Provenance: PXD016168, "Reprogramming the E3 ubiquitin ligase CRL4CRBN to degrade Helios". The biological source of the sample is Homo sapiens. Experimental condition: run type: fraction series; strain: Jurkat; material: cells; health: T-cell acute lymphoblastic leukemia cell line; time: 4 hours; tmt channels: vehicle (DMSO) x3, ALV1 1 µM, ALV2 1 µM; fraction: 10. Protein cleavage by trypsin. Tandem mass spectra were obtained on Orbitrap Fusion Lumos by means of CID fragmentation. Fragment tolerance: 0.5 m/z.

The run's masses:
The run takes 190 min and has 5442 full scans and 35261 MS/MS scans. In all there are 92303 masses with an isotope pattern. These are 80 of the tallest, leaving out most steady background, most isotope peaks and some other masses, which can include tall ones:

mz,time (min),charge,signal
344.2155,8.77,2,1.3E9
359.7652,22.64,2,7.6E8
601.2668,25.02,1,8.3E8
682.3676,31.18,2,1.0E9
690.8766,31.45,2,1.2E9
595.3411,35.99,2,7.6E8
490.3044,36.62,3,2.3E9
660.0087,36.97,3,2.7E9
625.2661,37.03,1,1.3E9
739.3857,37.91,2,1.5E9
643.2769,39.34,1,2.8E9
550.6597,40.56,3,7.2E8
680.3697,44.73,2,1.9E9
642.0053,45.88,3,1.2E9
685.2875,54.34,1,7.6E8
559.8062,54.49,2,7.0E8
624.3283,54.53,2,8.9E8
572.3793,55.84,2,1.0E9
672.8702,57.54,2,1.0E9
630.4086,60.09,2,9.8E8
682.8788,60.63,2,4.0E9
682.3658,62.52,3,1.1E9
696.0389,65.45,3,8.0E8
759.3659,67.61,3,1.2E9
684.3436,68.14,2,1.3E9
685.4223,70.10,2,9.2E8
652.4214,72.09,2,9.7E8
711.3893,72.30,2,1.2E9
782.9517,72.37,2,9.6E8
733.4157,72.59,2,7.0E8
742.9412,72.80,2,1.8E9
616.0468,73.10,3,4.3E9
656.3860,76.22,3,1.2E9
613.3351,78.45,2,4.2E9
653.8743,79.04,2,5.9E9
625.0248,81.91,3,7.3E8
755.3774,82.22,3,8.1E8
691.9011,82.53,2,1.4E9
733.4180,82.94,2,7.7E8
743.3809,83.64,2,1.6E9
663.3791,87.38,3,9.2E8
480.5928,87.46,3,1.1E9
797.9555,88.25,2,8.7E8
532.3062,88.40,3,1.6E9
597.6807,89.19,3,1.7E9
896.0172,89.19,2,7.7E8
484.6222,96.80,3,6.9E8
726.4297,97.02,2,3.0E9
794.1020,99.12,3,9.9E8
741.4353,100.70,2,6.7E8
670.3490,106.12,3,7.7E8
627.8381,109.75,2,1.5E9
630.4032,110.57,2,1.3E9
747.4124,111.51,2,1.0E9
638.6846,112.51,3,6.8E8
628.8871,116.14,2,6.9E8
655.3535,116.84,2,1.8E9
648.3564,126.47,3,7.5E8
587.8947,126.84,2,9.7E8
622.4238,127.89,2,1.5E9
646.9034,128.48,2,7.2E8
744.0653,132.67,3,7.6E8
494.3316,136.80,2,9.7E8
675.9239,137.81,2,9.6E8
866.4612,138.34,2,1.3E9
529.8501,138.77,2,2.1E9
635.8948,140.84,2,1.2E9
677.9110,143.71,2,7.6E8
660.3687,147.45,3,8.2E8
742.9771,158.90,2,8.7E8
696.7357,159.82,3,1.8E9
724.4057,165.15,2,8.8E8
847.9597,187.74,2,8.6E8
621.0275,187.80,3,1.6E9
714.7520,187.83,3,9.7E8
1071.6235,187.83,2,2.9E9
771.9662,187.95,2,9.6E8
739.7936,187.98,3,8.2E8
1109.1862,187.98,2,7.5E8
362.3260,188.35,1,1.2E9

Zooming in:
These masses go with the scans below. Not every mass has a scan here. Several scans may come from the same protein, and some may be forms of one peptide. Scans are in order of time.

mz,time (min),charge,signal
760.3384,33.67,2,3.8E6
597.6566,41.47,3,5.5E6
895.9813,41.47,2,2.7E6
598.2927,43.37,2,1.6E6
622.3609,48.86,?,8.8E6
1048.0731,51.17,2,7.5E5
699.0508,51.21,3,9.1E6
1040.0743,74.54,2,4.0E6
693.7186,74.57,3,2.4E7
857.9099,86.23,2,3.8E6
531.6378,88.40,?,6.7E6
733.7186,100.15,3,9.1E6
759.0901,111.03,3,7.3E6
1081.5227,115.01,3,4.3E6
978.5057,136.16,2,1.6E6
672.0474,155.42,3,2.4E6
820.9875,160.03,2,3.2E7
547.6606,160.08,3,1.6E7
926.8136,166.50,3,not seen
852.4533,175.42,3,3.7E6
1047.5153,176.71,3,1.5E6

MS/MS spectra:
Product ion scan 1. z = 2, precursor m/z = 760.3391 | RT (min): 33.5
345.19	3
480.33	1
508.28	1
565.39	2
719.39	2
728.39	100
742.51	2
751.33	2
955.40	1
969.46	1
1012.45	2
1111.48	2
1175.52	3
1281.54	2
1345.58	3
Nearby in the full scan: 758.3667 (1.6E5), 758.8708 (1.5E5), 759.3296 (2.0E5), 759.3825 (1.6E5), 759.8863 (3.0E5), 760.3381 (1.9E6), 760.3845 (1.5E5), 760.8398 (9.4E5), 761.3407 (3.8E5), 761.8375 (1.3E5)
Putative IDs:
1) (tmt)-DYGPGSYGGM(ox)DR 0.90
From: DBIRD complex subunit ZNF326 (ZNF326, Q5BKZ1)
What each peak is: y9 at 955.40, y10 at 1012.45, y11 at 1175.52, b1 at 345.19, b2 at 508.28, b3 at 565.39, b5 at 719.39, b7 at 969.46, b11 at 1345.58, a2 at 480.33, p-H2O^2+ at 751.33

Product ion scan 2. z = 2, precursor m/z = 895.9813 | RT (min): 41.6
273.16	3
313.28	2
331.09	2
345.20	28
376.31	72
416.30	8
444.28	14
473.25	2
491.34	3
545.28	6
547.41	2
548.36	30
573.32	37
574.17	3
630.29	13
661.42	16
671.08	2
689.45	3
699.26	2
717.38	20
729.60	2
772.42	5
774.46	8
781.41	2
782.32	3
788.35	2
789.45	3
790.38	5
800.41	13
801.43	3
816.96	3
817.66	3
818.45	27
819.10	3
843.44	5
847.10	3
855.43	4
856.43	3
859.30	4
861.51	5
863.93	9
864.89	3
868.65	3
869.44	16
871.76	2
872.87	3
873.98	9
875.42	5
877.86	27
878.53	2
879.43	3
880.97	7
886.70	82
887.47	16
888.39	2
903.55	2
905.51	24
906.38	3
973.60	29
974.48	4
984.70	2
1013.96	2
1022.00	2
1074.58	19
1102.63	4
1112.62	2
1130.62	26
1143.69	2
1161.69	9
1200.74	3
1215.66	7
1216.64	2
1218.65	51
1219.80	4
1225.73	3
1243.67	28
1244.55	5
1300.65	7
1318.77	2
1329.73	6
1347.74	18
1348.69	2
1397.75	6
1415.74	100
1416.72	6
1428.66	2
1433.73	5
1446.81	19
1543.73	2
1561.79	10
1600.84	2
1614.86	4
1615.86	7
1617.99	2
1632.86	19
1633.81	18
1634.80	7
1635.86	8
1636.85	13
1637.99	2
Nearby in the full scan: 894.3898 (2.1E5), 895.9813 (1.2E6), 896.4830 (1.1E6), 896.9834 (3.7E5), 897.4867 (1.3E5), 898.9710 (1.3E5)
Putative IDs:
1) (tmt)-DVEGSTSPQIGDK(tmt) 0.99
From: Cold shock domain-containing protein E1 (CSDE1, O75534)
What each peak is: y1 at 376.31, y2 at 491.34, y3 at 548.36, y4 at 661.42, y5 at 789.45, y6 at 886.70, y7 at 973.60, y8 at 1074.58, y9 at 1161.69, y10 at 1218.65, y11 at 1347.74, y12 at 1446.81, b1 at 345.20, b2 at 444.28, b3 at 573.32, b4 at 630.29, b5 at 717.38, b6 at 818.45, b7 at 905.51, b9 at 1130.62, b10 at 1243.67, b11 at 1300.65, b12 at 1415.74, y5-NH3 at 772.42, y6-H2O at 868.65, y6-NH3 at 869.44, y9-H2O at 1143.69, y10-H2O at 1200.74, y11-H2O at 1329.73, b6-H2O at 800.41, b9-H2O at 1112.62, b10-H2O at 1225.73, b12-H2O at 1397.75, a2 at 416.30, a3 at 545.28, a5 at 689.45, a9 at 1102.63, a10 at 1215.66, b3 isotope at 574.17, b7 isotope at 906.38, y7 isotope at 974.48, y10 isotope at 1219.80, b10 isotope at 1244.55, y11 isotope at 1348.69, b12 isotope at 1416.72

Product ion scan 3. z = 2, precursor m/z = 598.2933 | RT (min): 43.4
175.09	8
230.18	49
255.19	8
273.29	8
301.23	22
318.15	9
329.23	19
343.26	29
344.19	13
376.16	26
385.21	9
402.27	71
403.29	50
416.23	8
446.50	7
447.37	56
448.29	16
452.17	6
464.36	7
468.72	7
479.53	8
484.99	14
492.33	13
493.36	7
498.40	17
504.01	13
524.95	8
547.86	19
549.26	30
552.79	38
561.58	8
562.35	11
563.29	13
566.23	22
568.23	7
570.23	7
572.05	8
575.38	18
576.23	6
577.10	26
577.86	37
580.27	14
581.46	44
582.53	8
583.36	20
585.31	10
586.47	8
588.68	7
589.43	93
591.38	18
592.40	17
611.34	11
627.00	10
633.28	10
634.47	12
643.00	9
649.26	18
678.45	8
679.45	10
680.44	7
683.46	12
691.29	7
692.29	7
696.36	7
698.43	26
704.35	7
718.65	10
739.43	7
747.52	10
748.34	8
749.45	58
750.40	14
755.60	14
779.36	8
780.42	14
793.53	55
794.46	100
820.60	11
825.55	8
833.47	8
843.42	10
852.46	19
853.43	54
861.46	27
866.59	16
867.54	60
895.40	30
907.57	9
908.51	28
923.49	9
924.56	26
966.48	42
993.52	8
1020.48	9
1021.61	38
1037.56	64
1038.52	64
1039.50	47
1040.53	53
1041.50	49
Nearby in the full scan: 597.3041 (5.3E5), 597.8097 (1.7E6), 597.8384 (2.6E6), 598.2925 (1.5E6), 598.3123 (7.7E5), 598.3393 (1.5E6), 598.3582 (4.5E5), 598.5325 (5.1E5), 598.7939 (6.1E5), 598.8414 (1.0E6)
Putative IDs:
1) (tmt)-AFYSYC(cam)R 0.90
From: Protein DOP1B (DOP1B, Q9Y3R5)
What each peak is: y1 at 175.09, y3 at 498.40, y4 at 585.31, y6 at 895.40, b1 at 301.23, b3 at 611.34, b4 at 698.43, b5 at 861.46, b6 at 1021.61, y2-NH3 at 318.15, y4-NH3 at 568.23, b5-H2O at 843.42, a1 at 273.29, a3 at 583.36, a5 at 833.47, p-H2O^2+ at 589.43

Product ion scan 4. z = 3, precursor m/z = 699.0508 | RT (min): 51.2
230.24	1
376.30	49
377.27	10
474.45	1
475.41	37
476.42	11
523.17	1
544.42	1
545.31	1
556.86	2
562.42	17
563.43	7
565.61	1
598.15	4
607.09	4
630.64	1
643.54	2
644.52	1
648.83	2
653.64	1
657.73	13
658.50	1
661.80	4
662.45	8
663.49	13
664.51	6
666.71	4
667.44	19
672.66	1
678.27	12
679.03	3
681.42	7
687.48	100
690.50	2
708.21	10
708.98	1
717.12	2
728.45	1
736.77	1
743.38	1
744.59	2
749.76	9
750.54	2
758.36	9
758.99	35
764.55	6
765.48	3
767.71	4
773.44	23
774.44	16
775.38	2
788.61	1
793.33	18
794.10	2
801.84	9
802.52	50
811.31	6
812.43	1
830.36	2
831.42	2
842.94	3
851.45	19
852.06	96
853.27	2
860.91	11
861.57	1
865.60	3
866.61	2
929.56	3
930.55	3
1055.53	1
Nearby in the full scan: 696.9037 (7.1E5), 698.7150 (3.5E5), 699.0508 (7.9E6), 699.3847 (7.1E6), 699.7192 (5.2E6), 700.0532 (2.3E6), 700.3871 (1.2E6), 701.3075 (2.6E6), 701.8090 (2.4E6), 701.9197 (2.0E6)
Putative IDs:
1) (tmt)-EM(ox)APVPGTTTTTTSVK(tmt) 0.90
From: E3 ubiquitin-protein ligase BRE1B (RNF40, O75150)
What each peak is: y1 at 376.30, y2 at 475.41, y3 at 562.42, y4 at 663.49, y5 at 764.55, y6 at 865.60, y11^2+ at 661.80, b5 at 773.44, b12^2+ at 717.12, b13-H2O^2+ at 758.36, b14-H2O^2+ at 801.84, b15-H2O^2+ at 851.45, y1 isotope at 377.27, y2 isotope at 476.42, y3 isotope at 563.43, y4 isotope at 664.51, y5 isotope at 765.48, y6 isotope at 866.61

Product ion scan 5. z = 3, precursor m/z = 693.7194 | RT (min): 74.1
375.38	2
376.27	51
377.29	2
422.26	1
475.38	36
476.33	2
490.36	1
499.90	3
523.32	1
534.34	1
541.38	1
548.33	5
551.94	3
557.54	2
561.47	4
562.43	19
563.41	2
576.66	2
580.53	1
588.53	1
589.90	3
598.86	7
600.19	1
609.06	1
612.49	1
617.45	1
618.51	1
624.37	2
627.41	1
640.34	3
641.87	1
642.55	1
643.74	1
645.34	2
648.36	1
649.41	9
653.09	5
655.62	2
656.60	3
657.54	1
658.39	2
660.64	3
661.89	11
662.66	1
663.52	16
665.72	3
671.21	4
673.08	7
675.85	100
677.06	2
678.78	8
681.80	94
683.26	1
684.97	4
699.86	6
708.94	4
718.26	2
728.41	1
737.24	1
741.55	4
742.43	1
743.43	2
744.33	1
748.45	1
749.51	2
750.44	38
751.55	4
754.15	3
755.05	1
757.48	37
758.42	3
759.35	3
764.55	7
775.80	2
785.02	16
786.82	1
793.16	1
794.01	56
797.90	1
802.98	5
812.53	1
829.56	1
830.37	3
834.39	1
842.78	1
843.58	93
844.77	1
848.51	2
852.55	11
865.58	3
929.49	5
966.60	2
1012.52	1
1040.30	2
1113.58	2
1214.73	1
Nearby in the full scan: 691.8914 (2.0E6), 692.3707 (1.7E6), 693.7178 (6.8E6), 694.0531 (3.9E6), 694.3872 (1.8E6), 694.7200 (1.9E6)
Compared with scan 4, the neutral mass is about 15.99 Da lighter. Shared peaks include that scan's y1, y2, y3, y4, y5, y6 and y11^2+. Moved by the same mass, divided by the ion's charge: scan 4's b5 to 757.48, b12^2+ to 708.94.
Putative IDs:
1) (tmt)-EMAPVPGTTTTTTSVK(tmt) 0.99
From: E3 ubiquitin-protein ligase BRE1B (RNF40, O75150)
What each peak is: y1 at 376.27, y2 at 475.38, y3 at 562.43, y4 at 663.52, y5 at 764.55, y6 at 865.58, y11^2+ at 661.89, b3 at 561.47, b4 at 658.39, b5 at 757.48, b12^2+ at 708.94, b14^2+ at 802.98, y6-NH3 at 848.51, b4-H2O at 640.34, b9-H2O^2+ at 548.33, b10-H2O^2+ at 598.86, b11-H2O^2+ at 649.41, b13-H2O^2+ at 750.44, b14-H2O^2+ at 794.01, b15-H2O^2+ at 843.58, y1 isotope at 377.29, y2 isotope at 476.33, y3 isotope at 563.41, b5 isotope at 758.42

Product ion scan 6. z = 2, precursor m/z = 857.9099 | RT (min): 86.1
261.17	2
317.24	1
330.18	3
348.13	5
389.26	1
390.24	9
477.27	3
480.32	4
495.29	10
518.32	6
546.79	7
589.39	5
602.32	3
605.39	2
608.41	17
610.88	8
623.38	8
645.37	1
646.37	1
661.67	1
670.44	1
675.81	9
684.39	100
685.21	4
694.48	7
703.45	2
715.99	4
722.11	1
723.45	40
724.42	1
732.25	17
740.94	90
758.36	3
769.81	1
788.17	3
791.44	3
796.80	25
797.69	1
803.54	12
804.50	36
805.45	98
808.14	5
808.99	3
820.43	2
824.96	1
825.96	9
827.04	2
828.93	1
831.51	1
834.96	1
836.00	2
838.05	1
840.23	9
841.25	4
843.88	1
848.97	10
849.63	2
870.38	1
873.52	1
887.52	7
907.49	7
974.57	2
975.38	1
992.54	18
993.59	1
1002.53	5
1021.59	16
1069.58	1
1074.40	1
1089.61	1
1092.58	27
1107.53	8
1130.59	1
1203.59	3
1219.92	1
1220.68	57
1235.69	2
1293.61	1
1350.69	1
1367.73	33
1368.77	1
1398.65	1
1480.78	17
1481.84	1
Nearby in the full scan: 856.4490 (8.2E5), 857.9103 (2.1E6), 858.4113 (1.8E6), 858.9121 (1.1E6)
Putative IDs:
1) (tmt)-SYQDPSNAQFLES 0.99
From: NSFL1 cofactor p47 (NSFL1C, Q9UNZ2)
What each peak is: y3 at 348.13, y4 at 495.29, y5 at 623.38, y6 at 694.48, y9 at 992.54, y10 at 1107.53, y11 at 1235.69, b2 at 480.32, b3 at 608.41, b4 at 723.45, b5 at 820.43, b6 at 907.49, b7 at 1021.59, b8 at 1092.58, b9 at 1220.68, b10 at 1367.73, b11 at 1480.78, y3-H2O at 330.18, y4-H2O at 477.27, y7-NH3 at 791.44, b5-NH3 at 803.54, b9-NH3 at 1203.59, p-H2O^2+ at 848.97, b4 isotope at 724.42, b10 isotope at 1368.77, b11 isotope at 1481.84

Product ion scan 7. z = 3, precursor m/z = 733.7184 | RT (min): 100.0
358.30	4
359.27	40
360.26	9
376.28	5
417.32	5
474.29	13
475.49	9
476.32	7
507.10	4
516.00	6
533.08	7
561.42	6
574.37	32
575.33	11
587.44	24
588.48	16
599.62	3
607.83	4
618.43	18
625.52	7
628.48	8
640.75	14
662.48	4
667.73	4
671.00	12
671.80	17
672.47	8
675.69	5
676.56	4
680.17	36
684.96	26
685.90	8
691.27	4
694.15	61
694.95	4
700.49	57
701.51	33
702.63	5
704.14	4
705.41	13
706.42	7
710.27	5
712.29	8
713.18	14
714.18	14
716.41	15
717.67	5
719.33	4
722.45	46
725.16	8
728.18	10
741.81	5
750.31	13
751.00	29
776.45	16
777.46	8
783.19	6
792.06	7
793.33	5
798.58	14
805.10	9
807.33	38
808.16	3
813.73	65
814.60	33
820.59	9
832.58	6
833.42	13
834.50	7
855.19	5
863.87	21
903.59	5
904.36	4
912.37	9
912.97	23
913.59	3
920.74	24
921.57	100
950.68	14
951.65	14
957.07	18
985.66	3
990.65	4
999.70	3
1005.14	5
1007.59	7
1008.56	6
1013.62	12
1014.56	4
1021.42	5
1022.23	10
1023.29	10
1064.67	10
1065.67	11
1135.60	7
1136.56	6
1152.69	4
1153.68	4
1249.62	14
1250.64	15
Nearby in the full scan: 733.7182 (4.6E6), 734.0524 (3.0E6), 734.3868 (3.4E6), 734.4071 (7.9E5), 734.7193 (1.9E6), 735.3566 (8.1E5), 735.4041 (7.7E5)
Putative IDs:
1) (tmt)-QTDMAGSSQNHLLLDALR 0.99
From: Kinesin-like protein KIF21B (KIF21B, O75037)
What each peak is: y3 at 359.27, y4 at 474.29, y5 at 587.44, y6 at 700.49, y8 at 950.68, y9 at 1064.67, y9^2+ at 533.08, y11^2+ at 640.75, y17^2+ at 921.57, b1 at 358.30, b3 at 574.37, b4 at 705.41, b5 at 776.45, b6 at 833.42, b8 at 1007.59, b9 at 1135.60, b10 at 1249.62, b11^2+ at 694.15, b12^2+ at 750.31, b13^2+ at 807.33, b11-H2O^2+ at 684.96, y15^2+ or y7 at 813.73, y3 isotope at 360.26, b3 isotope at 575.33, y6 isotope at 701.51, b4 isotope at 706.42, b5 isotope at 777.46, b6 isotope at 834.50, b9 isotope at 1136.56

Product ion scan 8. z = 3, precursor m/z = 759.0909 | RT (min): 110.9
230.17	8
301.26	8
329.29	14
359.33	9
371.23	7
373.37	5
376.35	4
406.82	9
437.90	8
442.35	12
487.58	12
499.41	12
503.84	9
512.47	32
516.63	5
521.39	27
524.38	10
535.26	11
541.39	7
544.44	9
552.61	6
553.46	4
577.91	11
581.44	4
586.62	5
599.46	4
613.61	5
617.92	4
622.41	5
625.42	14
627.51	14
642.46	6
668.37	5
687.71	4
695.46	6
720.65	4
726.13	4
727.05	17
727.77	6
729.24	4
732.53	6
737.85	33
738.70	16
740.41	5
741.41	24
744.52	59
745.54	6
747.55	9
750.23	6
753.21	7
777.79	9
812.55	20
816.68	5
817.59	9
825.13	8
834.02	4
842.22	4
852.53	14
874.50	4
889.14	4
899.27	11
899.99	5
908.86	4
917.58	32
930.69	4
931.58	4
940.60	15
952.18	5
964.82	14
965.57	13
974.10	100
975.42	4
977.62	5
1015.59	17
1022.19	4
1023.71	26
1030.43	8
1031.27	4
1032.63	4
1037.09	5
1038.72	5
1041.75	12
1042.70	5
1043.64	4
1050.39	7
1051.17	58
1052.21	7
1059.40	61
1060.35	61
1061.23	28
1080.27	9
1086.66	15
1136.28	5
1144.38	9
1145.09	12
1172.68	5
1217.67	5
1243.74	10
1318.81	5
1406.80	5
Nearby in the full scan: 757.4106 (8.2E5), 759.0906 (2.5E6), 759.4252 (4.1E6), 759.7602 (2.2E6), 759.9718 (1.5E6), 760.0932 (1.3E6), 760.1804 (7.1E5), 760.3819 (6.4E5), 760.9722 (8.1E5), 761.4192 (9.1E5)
Putative IDs:
1) (tmt)-VLGQNAQTMAYNITPLRR 0.99
From: Cold shock domain-containing protein E1 (CSDE1, O75534)
What each peak is: y4 at 541.39, y5 at 642.46, y8 at 1032.63, y9^2+ at 552.61, y10^2+ at 617.92, y11^2+ at 668.37, y12^2+ at 732.53, y13^3+ at 512.47, y14^2+ at 825.13, y15^2+ at 889.14, y16^2+ at 917.58, y17^2+ at 974.10, b1 at 329.29, b2 at 442.35, b3 at 499.41, b4 at 627.51, b5 at 741.41, b6 at 812.55, b7 at 940.60, b8 at 1041.75, b8^2+ at 521.39, b9 at 1172.68, b10 at 1243.74, b10^2+ at 622.41, b11 at 1406.80, b13^2+ at 817.59, b17^2+ at 1051.17, y4-NH3 at 524.38, y5-NH3 at 625.42, y7-NH3 at 852.53, y8-NH3 at 1015.59, y9-NH3 at 1086.66, y10-NH3 at 1217.67, b8-H2O at 1023.71, b9-H2O^2+ at 577.91, a1 at 301.26, a4 at 599.46, b8 isotope at 1042.70

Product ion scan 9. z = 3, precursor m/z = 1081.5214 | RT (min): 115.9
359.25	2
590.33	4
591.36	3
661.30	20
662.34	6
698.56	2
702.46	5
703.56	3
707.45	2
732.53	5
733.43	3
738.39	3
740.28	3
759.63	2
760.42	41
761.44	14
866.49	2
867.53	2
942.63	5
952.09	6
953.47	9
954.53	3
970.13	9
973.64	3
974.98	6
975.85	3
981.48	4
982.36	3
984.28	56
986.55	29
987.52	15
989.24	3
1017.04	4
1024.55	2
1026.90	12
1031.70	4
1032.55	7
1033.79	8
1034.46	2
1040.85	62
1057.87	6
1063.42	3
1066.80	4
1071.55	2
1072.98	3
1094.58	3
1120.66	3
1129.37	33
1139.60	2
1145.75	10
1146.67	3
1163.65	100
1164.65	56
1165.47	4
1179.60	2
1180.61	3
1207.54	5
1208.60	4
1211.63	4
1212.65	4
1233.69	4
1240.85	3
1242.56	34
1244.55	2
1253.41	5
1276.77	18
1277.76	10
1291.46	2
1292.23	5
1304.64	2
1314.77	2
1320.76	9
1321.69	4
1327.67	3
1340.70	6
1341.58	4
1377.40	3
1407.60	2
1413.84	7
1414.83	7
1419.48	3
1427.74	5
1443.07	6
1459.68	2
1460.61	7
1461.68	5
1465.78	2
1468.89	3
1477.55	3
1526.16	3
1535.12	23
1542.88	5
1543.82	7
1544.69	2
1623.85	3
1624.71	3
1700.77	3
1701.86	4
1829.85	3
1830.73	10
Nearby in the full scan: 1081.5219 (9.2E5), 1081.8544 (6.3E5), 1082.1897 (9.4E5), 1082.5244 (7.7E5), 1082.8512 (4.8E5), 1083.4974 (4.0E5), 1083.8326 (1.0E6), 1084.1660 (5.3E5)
Putative IDs:
1) (tmt)-EAC(cam)AVPEPQESGSEEHLPLSQFTTVDR 0.99
From: Protein DOP1B (DOP1B, Q9Y3R5)
What each peak is: y6 at 738.39, y7 at 866.49, y8 at 953.47, y10 at 1163.65, y11 at 1276.77, y12 at 1413.84, y12^2+ at 707.45, y13 at 1542.88, y17^2+ at 952.09, y20^2+ at 1129.37, y22^2+ at 1242.56, b1 at 359.25, b3 at 590.33, b4 at 661.30, b5 at 760.42, b7 at 986.55, b9 at 1211.63, b10 at 1340.70, b14 at 1700.77, b15 at 1829.85, b16^2+ at 984.28, b17^2+ at 1040.85, b19^2+ at 1145.75, b26^2+ at 1535.12, b4 isotope at 662.34, b5 isotope at 761.44, y8 isotope at 954.53, b7 isotope at 987.52, y10 isotope at 1164.65, b9 isotope at 1212.65, y11 isotope at 1277.76, b10 isotope at 1341.58, y12 isotope at 1414.83

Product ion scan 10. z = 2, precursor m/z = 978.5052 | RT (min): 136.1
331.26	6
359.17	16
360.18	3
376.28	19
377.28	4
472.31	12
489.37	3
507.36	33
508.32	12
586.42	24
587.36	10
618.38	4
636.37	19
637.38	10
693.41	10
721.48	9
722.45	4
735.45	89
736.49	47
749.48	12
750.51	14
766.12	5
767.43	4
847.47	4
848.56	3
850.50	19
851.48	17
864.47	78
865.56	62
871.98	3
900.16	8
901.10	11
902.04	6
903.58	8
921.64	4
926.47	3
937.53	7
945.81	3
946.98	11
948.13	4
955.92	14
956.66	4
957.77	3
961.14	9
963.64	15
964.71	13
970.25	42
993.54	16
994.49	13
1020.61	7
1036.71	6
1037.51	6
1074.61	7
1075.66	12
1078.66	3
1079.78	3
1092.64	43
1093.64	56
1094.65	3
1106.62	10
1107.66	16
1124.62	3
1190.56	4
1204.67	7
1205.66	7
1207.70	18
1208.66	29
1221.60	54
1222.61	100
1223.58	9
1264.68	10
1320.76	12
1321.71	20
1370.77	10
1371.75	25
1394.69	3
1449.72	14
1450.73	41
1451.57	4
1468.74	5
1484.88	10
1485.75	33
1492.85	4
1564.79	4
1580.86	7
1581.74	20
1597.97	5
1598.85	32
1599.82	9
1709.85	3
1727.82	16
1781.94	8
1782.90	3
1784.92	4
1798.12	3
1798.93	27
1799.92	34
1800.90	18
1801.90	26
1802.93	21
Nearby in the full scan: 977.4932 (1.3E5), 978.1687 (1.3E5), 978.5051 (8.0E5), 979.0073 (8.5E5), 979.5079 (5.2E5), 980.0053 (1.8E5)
Putative IDs:
1) (tmt)-ELNYDELDVEMK(tmt) 0.99
From: Protein PTHB1 (BBS9, Q3SYG4)
What each peak is: y1 at 376.28, y2 at 507.36, y3 at 636.37, y4 at 735.45, y5 at 850.50, y6 at 963.64, y7 at 1092.64, y8 at 1207.70, y9 at 1370.77, y10 at 1484.88, y11 at 1597.97, b1 at 359.17, b2 at 472.31, b3 at 586.42, b4 at 749.48, b5 at 864.47, b6 at 993.54, b7 at 1106.62, b8 at 1221.60, b9 at 1320.76, b10 at 1449.72, y2-H2O at 489.37, y3-H2O at 618.38, y7-H2O at 1074.61, y7-NH3 at 1075.66, y8-NH3 at 1190.56, b5-NH3 at 847.47, b8-NH3 at 1204.67, a1 at 331.26, a4 at 721.48, a7 at 1078.66, b1 isotope at 360.18, y1 isotope at 377.28, y2 isotope at 508.32, b3 isotope at 587.36, y3 isotope at 637.38, y4 isotope at 736.49, b8-NH3 isotope at 1205.66

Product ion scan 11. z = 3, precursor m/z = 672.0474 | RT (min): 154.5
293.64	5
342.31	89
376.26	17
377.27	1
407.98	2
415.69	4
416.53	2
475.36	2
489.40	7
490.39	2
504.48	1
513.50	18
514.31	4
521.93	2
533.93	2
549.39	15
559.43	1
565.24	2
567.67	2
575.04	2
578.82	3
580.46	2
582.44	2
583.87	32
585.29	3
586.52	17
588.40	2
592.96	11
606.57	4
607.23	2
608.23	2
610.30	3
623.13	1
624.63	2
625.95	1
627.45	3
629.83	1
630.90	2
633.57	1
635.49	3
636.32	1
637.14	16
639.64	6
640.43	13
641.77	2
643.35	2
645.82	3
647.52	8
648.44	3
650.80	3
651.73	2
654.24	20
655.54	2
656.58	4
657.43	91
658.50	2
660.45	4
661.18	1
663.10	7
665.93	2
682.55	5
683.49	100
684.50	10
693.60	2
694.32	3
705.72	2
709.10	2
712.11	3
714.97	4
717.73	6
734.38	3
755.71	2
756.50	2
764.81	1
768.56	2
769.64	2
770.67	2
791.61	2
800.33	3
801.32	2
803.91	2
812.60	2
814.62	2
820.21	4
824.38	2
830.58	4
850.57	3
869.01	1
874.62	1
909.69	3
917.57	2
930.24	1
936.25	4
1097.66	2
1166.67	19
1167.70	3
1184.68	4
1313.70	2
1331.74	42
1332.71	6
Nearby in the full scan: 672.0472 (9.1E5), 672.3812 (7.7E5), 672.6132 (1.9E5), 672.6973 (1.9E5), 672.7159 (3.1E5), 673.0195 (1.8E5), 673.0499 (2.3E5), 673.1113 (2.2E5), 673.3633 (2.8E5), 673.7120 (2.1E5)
Putative IDs:
1) (tmt)-AVIPGDEDASFPPLK(tmt) 0.99
From: Protein DOP1B (DOP1B, Q9Y3R5)
What each peak is: y1 at 376.26, y2 at 489.40, y3 at 586.52, y4 at 683.49, y4^2+ at 342.31, y5 at 830.58, y6 at 917.57, b3 at 513.50, b9 at 1097.66, b9^2+ at 549.39, b10 at 1184.68, b10^2+ at 592.96, b11 at 1331.74, b12^2+ at 714.97, b10-H2O at 1166.67, b10-H2O^2+ at 583.87, b11-H2O^2+ at 657.43, a4 at 582.44, y1 isotope at 377.27, y2 isotope at 490.39, b3 isotope at 514.31, y4 isotope at 684.50, b10-H2O isotope at 1167.70, b11 isotope at 1332.71

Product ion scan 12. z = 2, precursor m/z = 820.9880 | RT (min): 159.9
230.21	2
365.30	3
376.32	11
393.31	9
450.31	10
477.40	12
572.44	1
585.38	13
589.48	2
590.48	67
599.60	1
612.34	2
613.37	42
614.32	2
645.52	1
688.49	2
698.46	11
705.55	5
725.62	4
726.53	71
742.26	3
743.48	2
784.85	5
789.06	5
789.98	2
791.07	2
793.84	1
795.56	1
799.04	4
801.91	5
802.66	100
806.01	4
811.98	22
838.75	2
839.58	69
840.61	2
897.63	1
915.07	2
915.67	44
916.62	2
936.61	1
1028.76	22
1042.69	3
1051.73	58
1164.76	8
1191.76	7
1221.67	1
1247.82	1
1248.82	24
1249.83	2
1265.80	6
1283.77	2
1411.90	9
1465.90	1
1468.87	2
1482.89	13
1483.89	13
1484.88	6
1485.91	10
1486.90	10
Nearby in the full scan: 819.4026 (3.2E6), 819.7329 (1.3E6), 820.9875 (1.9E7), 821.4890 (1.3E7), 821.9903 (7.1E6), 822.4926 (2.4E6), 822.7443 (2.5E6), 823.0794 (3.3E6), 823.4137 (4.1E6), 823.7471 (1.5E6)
Putative IDs:
1) (tmt)-YGYILPDITK(tmt) 0.99
From: Large ribosomal subunit protein uL15m (MRPL15, Q9P015)
What each peak is: y1 at 376.32, y2 at 477.40, y3 at 590.48, y4 at 705.55, y5 at 802.66, y6 at 915.67, y7 at 1028.76, y8 at 1191.76, y9 at 1248.82, b1 at 393.31, b2 at 450.31, b3 at 613.37, b4 at 726.53, b5 at 839.58, b6 at 936.61, b7 at 1051.73, b8 at 1164.76, b9 at 1265.80, y6-H2O at 897.63, a1 at 365.30, a3 at 585.38, a4 at 698.46, p-H2O^2+ at 811.98, b3 isotope at 614.32, b5 isotope at 840.61, y6 isotope at 916.62, y9 isotope at 1249.83

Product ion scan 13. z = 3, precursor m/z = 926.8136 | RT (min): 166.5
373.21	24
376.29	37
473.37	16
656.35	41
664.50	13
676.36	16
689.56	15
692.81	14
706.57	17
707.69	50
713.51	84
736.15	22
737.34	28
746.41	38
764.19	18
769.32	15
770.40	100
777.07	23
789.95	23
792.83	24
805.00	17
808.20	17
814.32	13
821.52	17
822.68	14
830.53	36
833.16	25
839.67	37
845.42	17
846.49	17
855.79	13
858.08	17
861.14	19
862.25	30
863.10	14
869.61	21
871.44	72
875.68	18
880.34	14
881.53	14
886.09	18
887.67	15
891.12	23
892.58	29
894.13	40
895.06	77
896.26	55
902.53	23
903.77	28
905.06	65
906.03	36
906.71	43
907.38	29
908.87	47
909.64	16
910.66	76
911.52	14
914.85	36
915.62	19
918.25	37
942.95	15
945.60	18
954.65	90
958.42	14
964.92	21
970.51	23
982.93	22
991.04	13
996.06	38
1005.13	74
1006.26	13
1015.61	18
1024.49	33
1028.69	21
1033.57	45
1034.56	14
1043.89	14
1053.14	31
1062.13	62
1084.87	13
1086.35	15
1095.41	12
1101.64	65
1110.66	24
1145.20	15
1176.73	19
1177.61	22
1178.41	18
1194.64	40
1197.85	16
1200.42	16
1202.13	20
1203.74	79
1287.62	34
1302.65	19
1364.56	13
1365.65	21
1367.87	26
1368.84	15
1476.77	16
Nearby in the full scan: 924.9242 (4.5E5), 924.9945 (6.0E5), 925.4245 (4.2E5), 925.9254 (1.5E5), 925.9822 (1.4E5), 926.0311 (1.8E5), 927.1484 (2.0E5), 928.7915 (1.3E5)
Putative IDs:
1) RLTGPGLSEGPEPSISVMVTGGPWPTR 0.99
From: Marginal zone B- and B1-cell-specific protein (MZB1, Q8WU39)
What each peak is: y3 at 373.21, y5 at 656.35, y6 at 713.51, y7 at 770.40, y8 at 871.44, y9 at 970.51, y10 at 1101.64, y12 at 1287.62, y15^2+ at 792.83, b12 at 1194.64, b15^2+ at 746.41, b16^2+ at 789.95, b17^2+ at 839.67, b18^2+ at 905.06, b19^2+ at 954.65, b20^2+ at 1005.13, b21^2+ at 1033.57, b22^2+ at 1062.13, b23^2+ at 1110.66, b24^2+ at 1203.74, b12-NH3 at 1177.61, b20-H2O^2+ at 996.06, b26^2+ or y26-H2O^2+ at 1302.65, b12-NH3 isotope at 1178.41

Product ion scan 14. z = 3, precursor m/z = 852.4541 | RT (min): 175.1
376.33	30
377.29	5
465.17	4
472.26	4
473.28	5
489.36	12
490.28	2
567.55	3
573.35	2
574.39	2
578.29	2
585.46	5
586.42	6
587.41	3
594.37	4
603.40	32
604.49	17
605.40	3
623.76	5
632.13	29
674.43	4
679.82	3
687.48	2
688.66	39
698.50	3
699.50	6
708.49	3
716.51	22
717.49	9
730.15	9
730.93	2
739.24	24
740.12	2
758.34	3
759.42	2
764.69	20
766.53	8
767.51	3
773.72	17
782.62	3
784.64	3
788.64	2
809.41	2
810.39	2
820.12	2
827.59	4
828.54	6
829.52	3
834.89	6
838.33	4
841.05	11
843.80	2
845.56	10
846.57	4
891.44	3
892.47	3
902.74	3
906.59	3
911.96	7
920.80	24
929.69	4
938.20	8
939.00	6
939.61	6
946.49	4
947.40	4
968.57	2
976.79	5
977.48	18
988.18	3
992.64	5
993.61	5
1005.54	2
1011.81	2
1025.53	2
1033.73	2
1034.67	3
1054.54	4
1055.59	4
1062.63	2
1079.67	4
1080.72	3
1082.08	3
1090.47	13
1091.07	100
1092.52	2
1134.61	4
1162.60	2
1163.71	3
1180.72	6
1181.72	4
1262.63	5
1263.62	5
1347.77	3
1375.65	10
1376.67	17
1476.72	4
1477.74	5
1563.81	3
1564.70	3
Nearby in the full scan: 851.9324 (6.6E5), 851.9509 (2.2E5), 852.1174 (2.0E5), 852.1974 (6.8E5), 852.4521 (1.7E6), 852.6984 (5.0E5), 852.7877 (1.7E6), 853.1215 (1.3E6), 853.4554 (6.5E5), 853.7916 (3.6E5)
Putative IDs:
1) (tmt)-IETTGC(cam)NQEITSFEINLK(tmt) 0.99
From: Queuine tRNA-ribosyltransferase accessory subunit 2 (QTRT2, Q9H974)
What each peak is: y1 at 376.33, y2 at 489.36, y3 at 603.40, y4 at 716.51, y5 at 845.56, y6 at 992.64, y7 at 1079.67, y8 at 1180.72, b3 at 573.35, b4 at 674.43, b6 at 891.44, b7 at 1005.54, b9 at 1262.63, b9^2+ at 632.13, b10 at 1375.65, b10^2+ at 688.66, b11 at 1476.72, b11^2+ at 739.24, b12 at 1563.81, b14^2+ at 920.80, b17^2+ at 1090.47, y3-NH3 at 586.42, y4-H2O at 698.50, y4-NH3 at 699.50, y5-NH3 at 828.54, y7-NH3 at 1062.63, y8-NH3 at 1163.71, b11-H2O^2+ at 730.15, y1 isotope at 377.29, y2 isotope at 490.28, y3-NH3 isotope at 587.41, y3 isotope at 604.49, y4 isotope at 717.49, y5-NH3 isotope at 829.52, y5 isotope at 846.57, y7 isotope at 1080.72, y8 isotope at 1181.72, b9 isotope at 1263.62, b12 isotope at 1564.70

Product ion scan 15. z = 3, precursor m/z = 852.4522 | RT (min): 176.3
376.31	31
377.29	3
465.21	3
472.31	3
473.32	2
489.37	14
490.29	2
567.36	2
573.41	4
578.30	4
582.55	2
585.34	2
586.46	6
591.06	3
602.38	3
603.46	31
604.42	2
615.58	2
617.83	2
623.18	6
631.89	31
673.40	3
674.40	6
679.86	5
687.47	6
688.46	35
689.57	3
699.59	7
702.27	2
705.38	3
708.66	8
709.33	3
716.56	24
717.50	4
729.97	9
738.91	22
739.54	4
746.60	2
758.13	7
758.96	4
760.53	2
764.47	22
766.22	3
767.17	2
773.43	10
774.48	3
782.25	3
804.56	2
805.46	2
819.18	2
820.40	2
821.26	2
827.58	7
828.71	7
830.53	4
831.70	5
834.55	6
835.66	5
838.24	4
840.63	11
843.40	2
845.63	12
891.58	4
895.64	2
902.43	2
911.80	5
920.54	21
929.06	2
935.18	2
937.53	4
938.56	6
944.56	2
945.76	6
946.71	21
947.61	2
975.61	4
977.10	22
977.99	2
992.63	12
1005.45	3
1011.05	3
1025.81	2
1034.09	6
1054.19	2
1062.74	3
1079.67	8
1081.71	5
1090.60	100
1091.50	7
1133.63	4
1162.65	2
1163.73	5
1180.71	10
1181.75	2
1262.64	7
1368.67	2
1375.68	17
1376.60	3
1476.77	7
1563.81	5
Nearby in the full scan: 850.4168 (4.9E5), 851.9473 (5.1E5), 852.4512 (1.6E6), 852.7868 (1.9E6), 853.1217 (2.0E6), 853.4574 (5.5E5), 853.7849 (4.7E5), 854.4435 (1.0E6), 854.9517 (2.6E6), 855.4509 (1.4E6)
The same precursor as scan 14. Shared peaks include scan 14's y1, y2, y3, y4, y5, y6, y7 and y8.
Putative IDs:
1) (tmt)-IETTGC(cam)NQEITSFEINLK(tmt) 0.99
From: Queuine tRNA-ribosyltransferase accessory subunit 2 (QTRT2, Q9H974)
What each peak is: y1 at 376.31, y2 at 489.37, y3 at 603.46, y4 at 716.56, y5 at 845.63, y6 at 992.63, y7 at 1079.67, y8 at 1180.71, b2 at 472.31, b3 at 573.41, b4 at 674.40, b6 at 891.58, b7 at 1005.45, b8 at 1133.63, b9 at 1262.64, b9^2+ at 631.89, b10 at 1375.68, b10^2+ at 688.46, b11 at 1476.77, b11^2+ at 738.91, b12 at 1563.81, b14^2+ at 920.54, b15^2+ at 977.10, b17^2+ at 1090.60, y5-H2O at 827.58, y6-NH3 at 975.61, y8-NH3 at 1163.73, b11-H2O^2+ at 729.97, b12-H2O^2+ at 773.43, y1 isotope at 377.29, y2 isotope at 490.29, y3 isotope at 604.42, y4 isotope at 717.50, y8 isotope at 1181.75, b10 isotope at 1376.60

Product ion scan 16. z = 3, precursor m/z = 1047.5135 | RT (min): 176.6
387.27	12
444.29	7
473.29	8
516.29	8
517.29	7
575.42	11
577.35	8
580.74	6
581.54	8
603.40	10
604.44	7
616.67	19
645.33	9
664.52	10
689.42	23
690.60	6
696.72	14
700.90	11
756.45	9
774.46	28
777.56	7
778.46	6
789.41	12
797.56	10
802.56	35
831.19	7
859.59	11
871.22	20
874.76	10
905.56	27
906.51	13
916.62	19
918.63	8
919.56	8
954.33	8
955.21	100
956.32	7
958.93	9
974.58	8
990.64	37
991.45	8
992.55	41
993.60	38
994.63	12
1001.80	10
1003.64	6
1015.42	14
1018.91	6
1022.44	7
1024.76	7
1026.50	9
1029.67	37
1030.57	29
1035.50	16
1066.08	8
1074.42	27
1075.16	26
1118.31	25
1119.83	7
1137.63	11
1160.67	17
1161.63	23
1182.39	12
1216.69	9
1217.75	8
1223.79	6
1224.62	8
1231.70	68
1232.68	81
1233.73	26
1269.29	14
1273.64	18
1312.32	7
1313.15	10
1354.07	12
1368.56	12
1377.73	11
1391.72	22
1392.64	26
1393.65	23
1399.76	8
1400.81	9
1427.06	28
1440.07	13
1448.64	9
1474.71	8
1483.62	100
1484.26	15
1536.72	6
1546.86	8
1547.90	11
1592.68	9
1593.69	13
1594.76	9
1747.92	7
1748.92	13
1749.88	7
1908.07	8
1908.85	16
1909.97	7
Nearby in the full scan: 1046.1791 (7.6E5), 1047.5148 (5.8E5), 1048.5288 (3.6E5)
Putative IDs:
1) (tmt)-SPYSLGASPAAPAFGGSPASSMEDASEVIR picked at isotope +2 0.99
From: Kinesin-like protein KIF21B (KIF21B, O75037)
What each peak is: y3 at 387.27, y4 at 516.29, y5 at 603.40, y7 at 789.41, y8 at 918.63, y11 at 1223.79, y13 at 1391.72, y16 at 1592.68, y19 at 1908.07, y22^2+ at 1074.42, b3 at 577.35, b4 at 664.52, b5 at 777.56, b7 at 905.56, b8 at 992.55, b10 at 1160.67, b11 at 1231.70, b13 at 1399.76, b14 at 1546.86, b15^2+ at 802.56, b16^2+ at 831.19, b17 at 1747.92, b17^2+ at 874.76, b19^2+ at 958.93, b24^2+ at 1232.68, b26^2+ at 1312.32, b8-H2O at 974.58, b7 isotope at 906.51

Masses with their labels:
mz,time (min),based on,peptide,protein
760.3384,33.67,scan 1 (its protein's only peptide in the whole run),(tmt)-DYGPGSYGGM(ox)DR,ZNF326 (rests on one peptide)
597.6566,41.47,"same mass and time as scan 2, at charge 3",(tmt)-DVEGSTSPQIGDK(tmt),CSDE1
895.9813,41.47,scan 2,(tmt)-DVEGSTSPQIGDK(tmt),CSDE1
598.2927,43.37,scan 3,(tmt)-AFYSYC(cam)R,DOP1B
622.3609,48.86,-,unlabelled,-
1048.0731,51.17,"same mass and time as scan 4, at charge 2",(tmt)-EM(ox)APVPGTTTTTTSVK(tmt),RNF40
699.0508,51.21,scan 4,(tmt)-EM(ox)APVPGTTTTTTSVK(tmt),RNF40
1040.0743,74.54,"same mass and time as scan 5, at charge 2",(tmt)-EMAPVPGTTTTTTSVK(tmt),RNF40
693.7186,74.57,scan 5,(tmt)-EMAPVPGTTTTTTSVK(tmt),RNF40
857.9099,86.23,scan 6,(tmt)-SYQDPSNAQFLES,NSFL1C
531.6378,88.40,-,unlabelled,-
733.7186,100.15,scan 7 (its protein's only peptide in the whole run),(tmt)-QTDMAGSSQNHLLLDALR,KIF21B (rests on one peptide)
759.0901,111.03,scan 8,(tmt)-VLGQNAQTMAYNITPLRR,CSDE1
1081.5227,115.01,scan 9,(tmt)-EAC(cam)AVPEPQESGSEEHLPLSQFTTVDR,DOP1B
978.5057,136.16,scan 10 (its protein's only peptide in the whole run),(tmt)-ELNYDELDVEMK(tmt),BBS9 (rests on one peptide)
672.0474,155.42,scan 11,(tmt)-AVIPGDEDASFPPLK(tmt),DOP1B
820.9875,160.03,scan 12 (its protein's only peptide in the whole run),(tmt)-YGYILPDITK(tmt),MRPL15 (rests on one peptide)
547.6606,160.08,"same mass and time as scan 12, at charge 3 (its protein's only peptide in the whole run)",(tmt)-YGYILPDITK(tmt),MRPL15 (rests on one peptide)
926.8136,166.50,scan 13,RLTGPGLSEGPEPSISVMVTGGPWPTR,MZB1
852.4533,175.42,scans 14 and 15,(tmt)-IETTGC(cam)NQEITSFEINLK(tmt),QTRT2
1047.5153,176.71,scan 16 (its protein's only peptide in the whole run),(tmt)-SPYSLGASPAAPAFGGSPASSMEDASEVIR picked at isotope +2,KIF21B (rests on one peptide)

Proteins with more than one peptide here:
- Scans 2 and 8: 2 peptides of Cold shock domain-containing protein E1 (CSDE1, O75534). These scans cover residues 476-488 and 658-675 of its 798 residues.
- Scans 3, 9 and 11: 3 peptides of Protein DOP1B (DOP1B, Q9Y3R5). These scans cover residues 391-397, 571-585 and 1038-1064 of its 2298 residues.
- Scans 7 and 16: 2 peptides of Kinesin-like protein KIF21B (KIF21B, O75037). These scans cover residues 513-542 and 1064-1081 of its 1637 residues.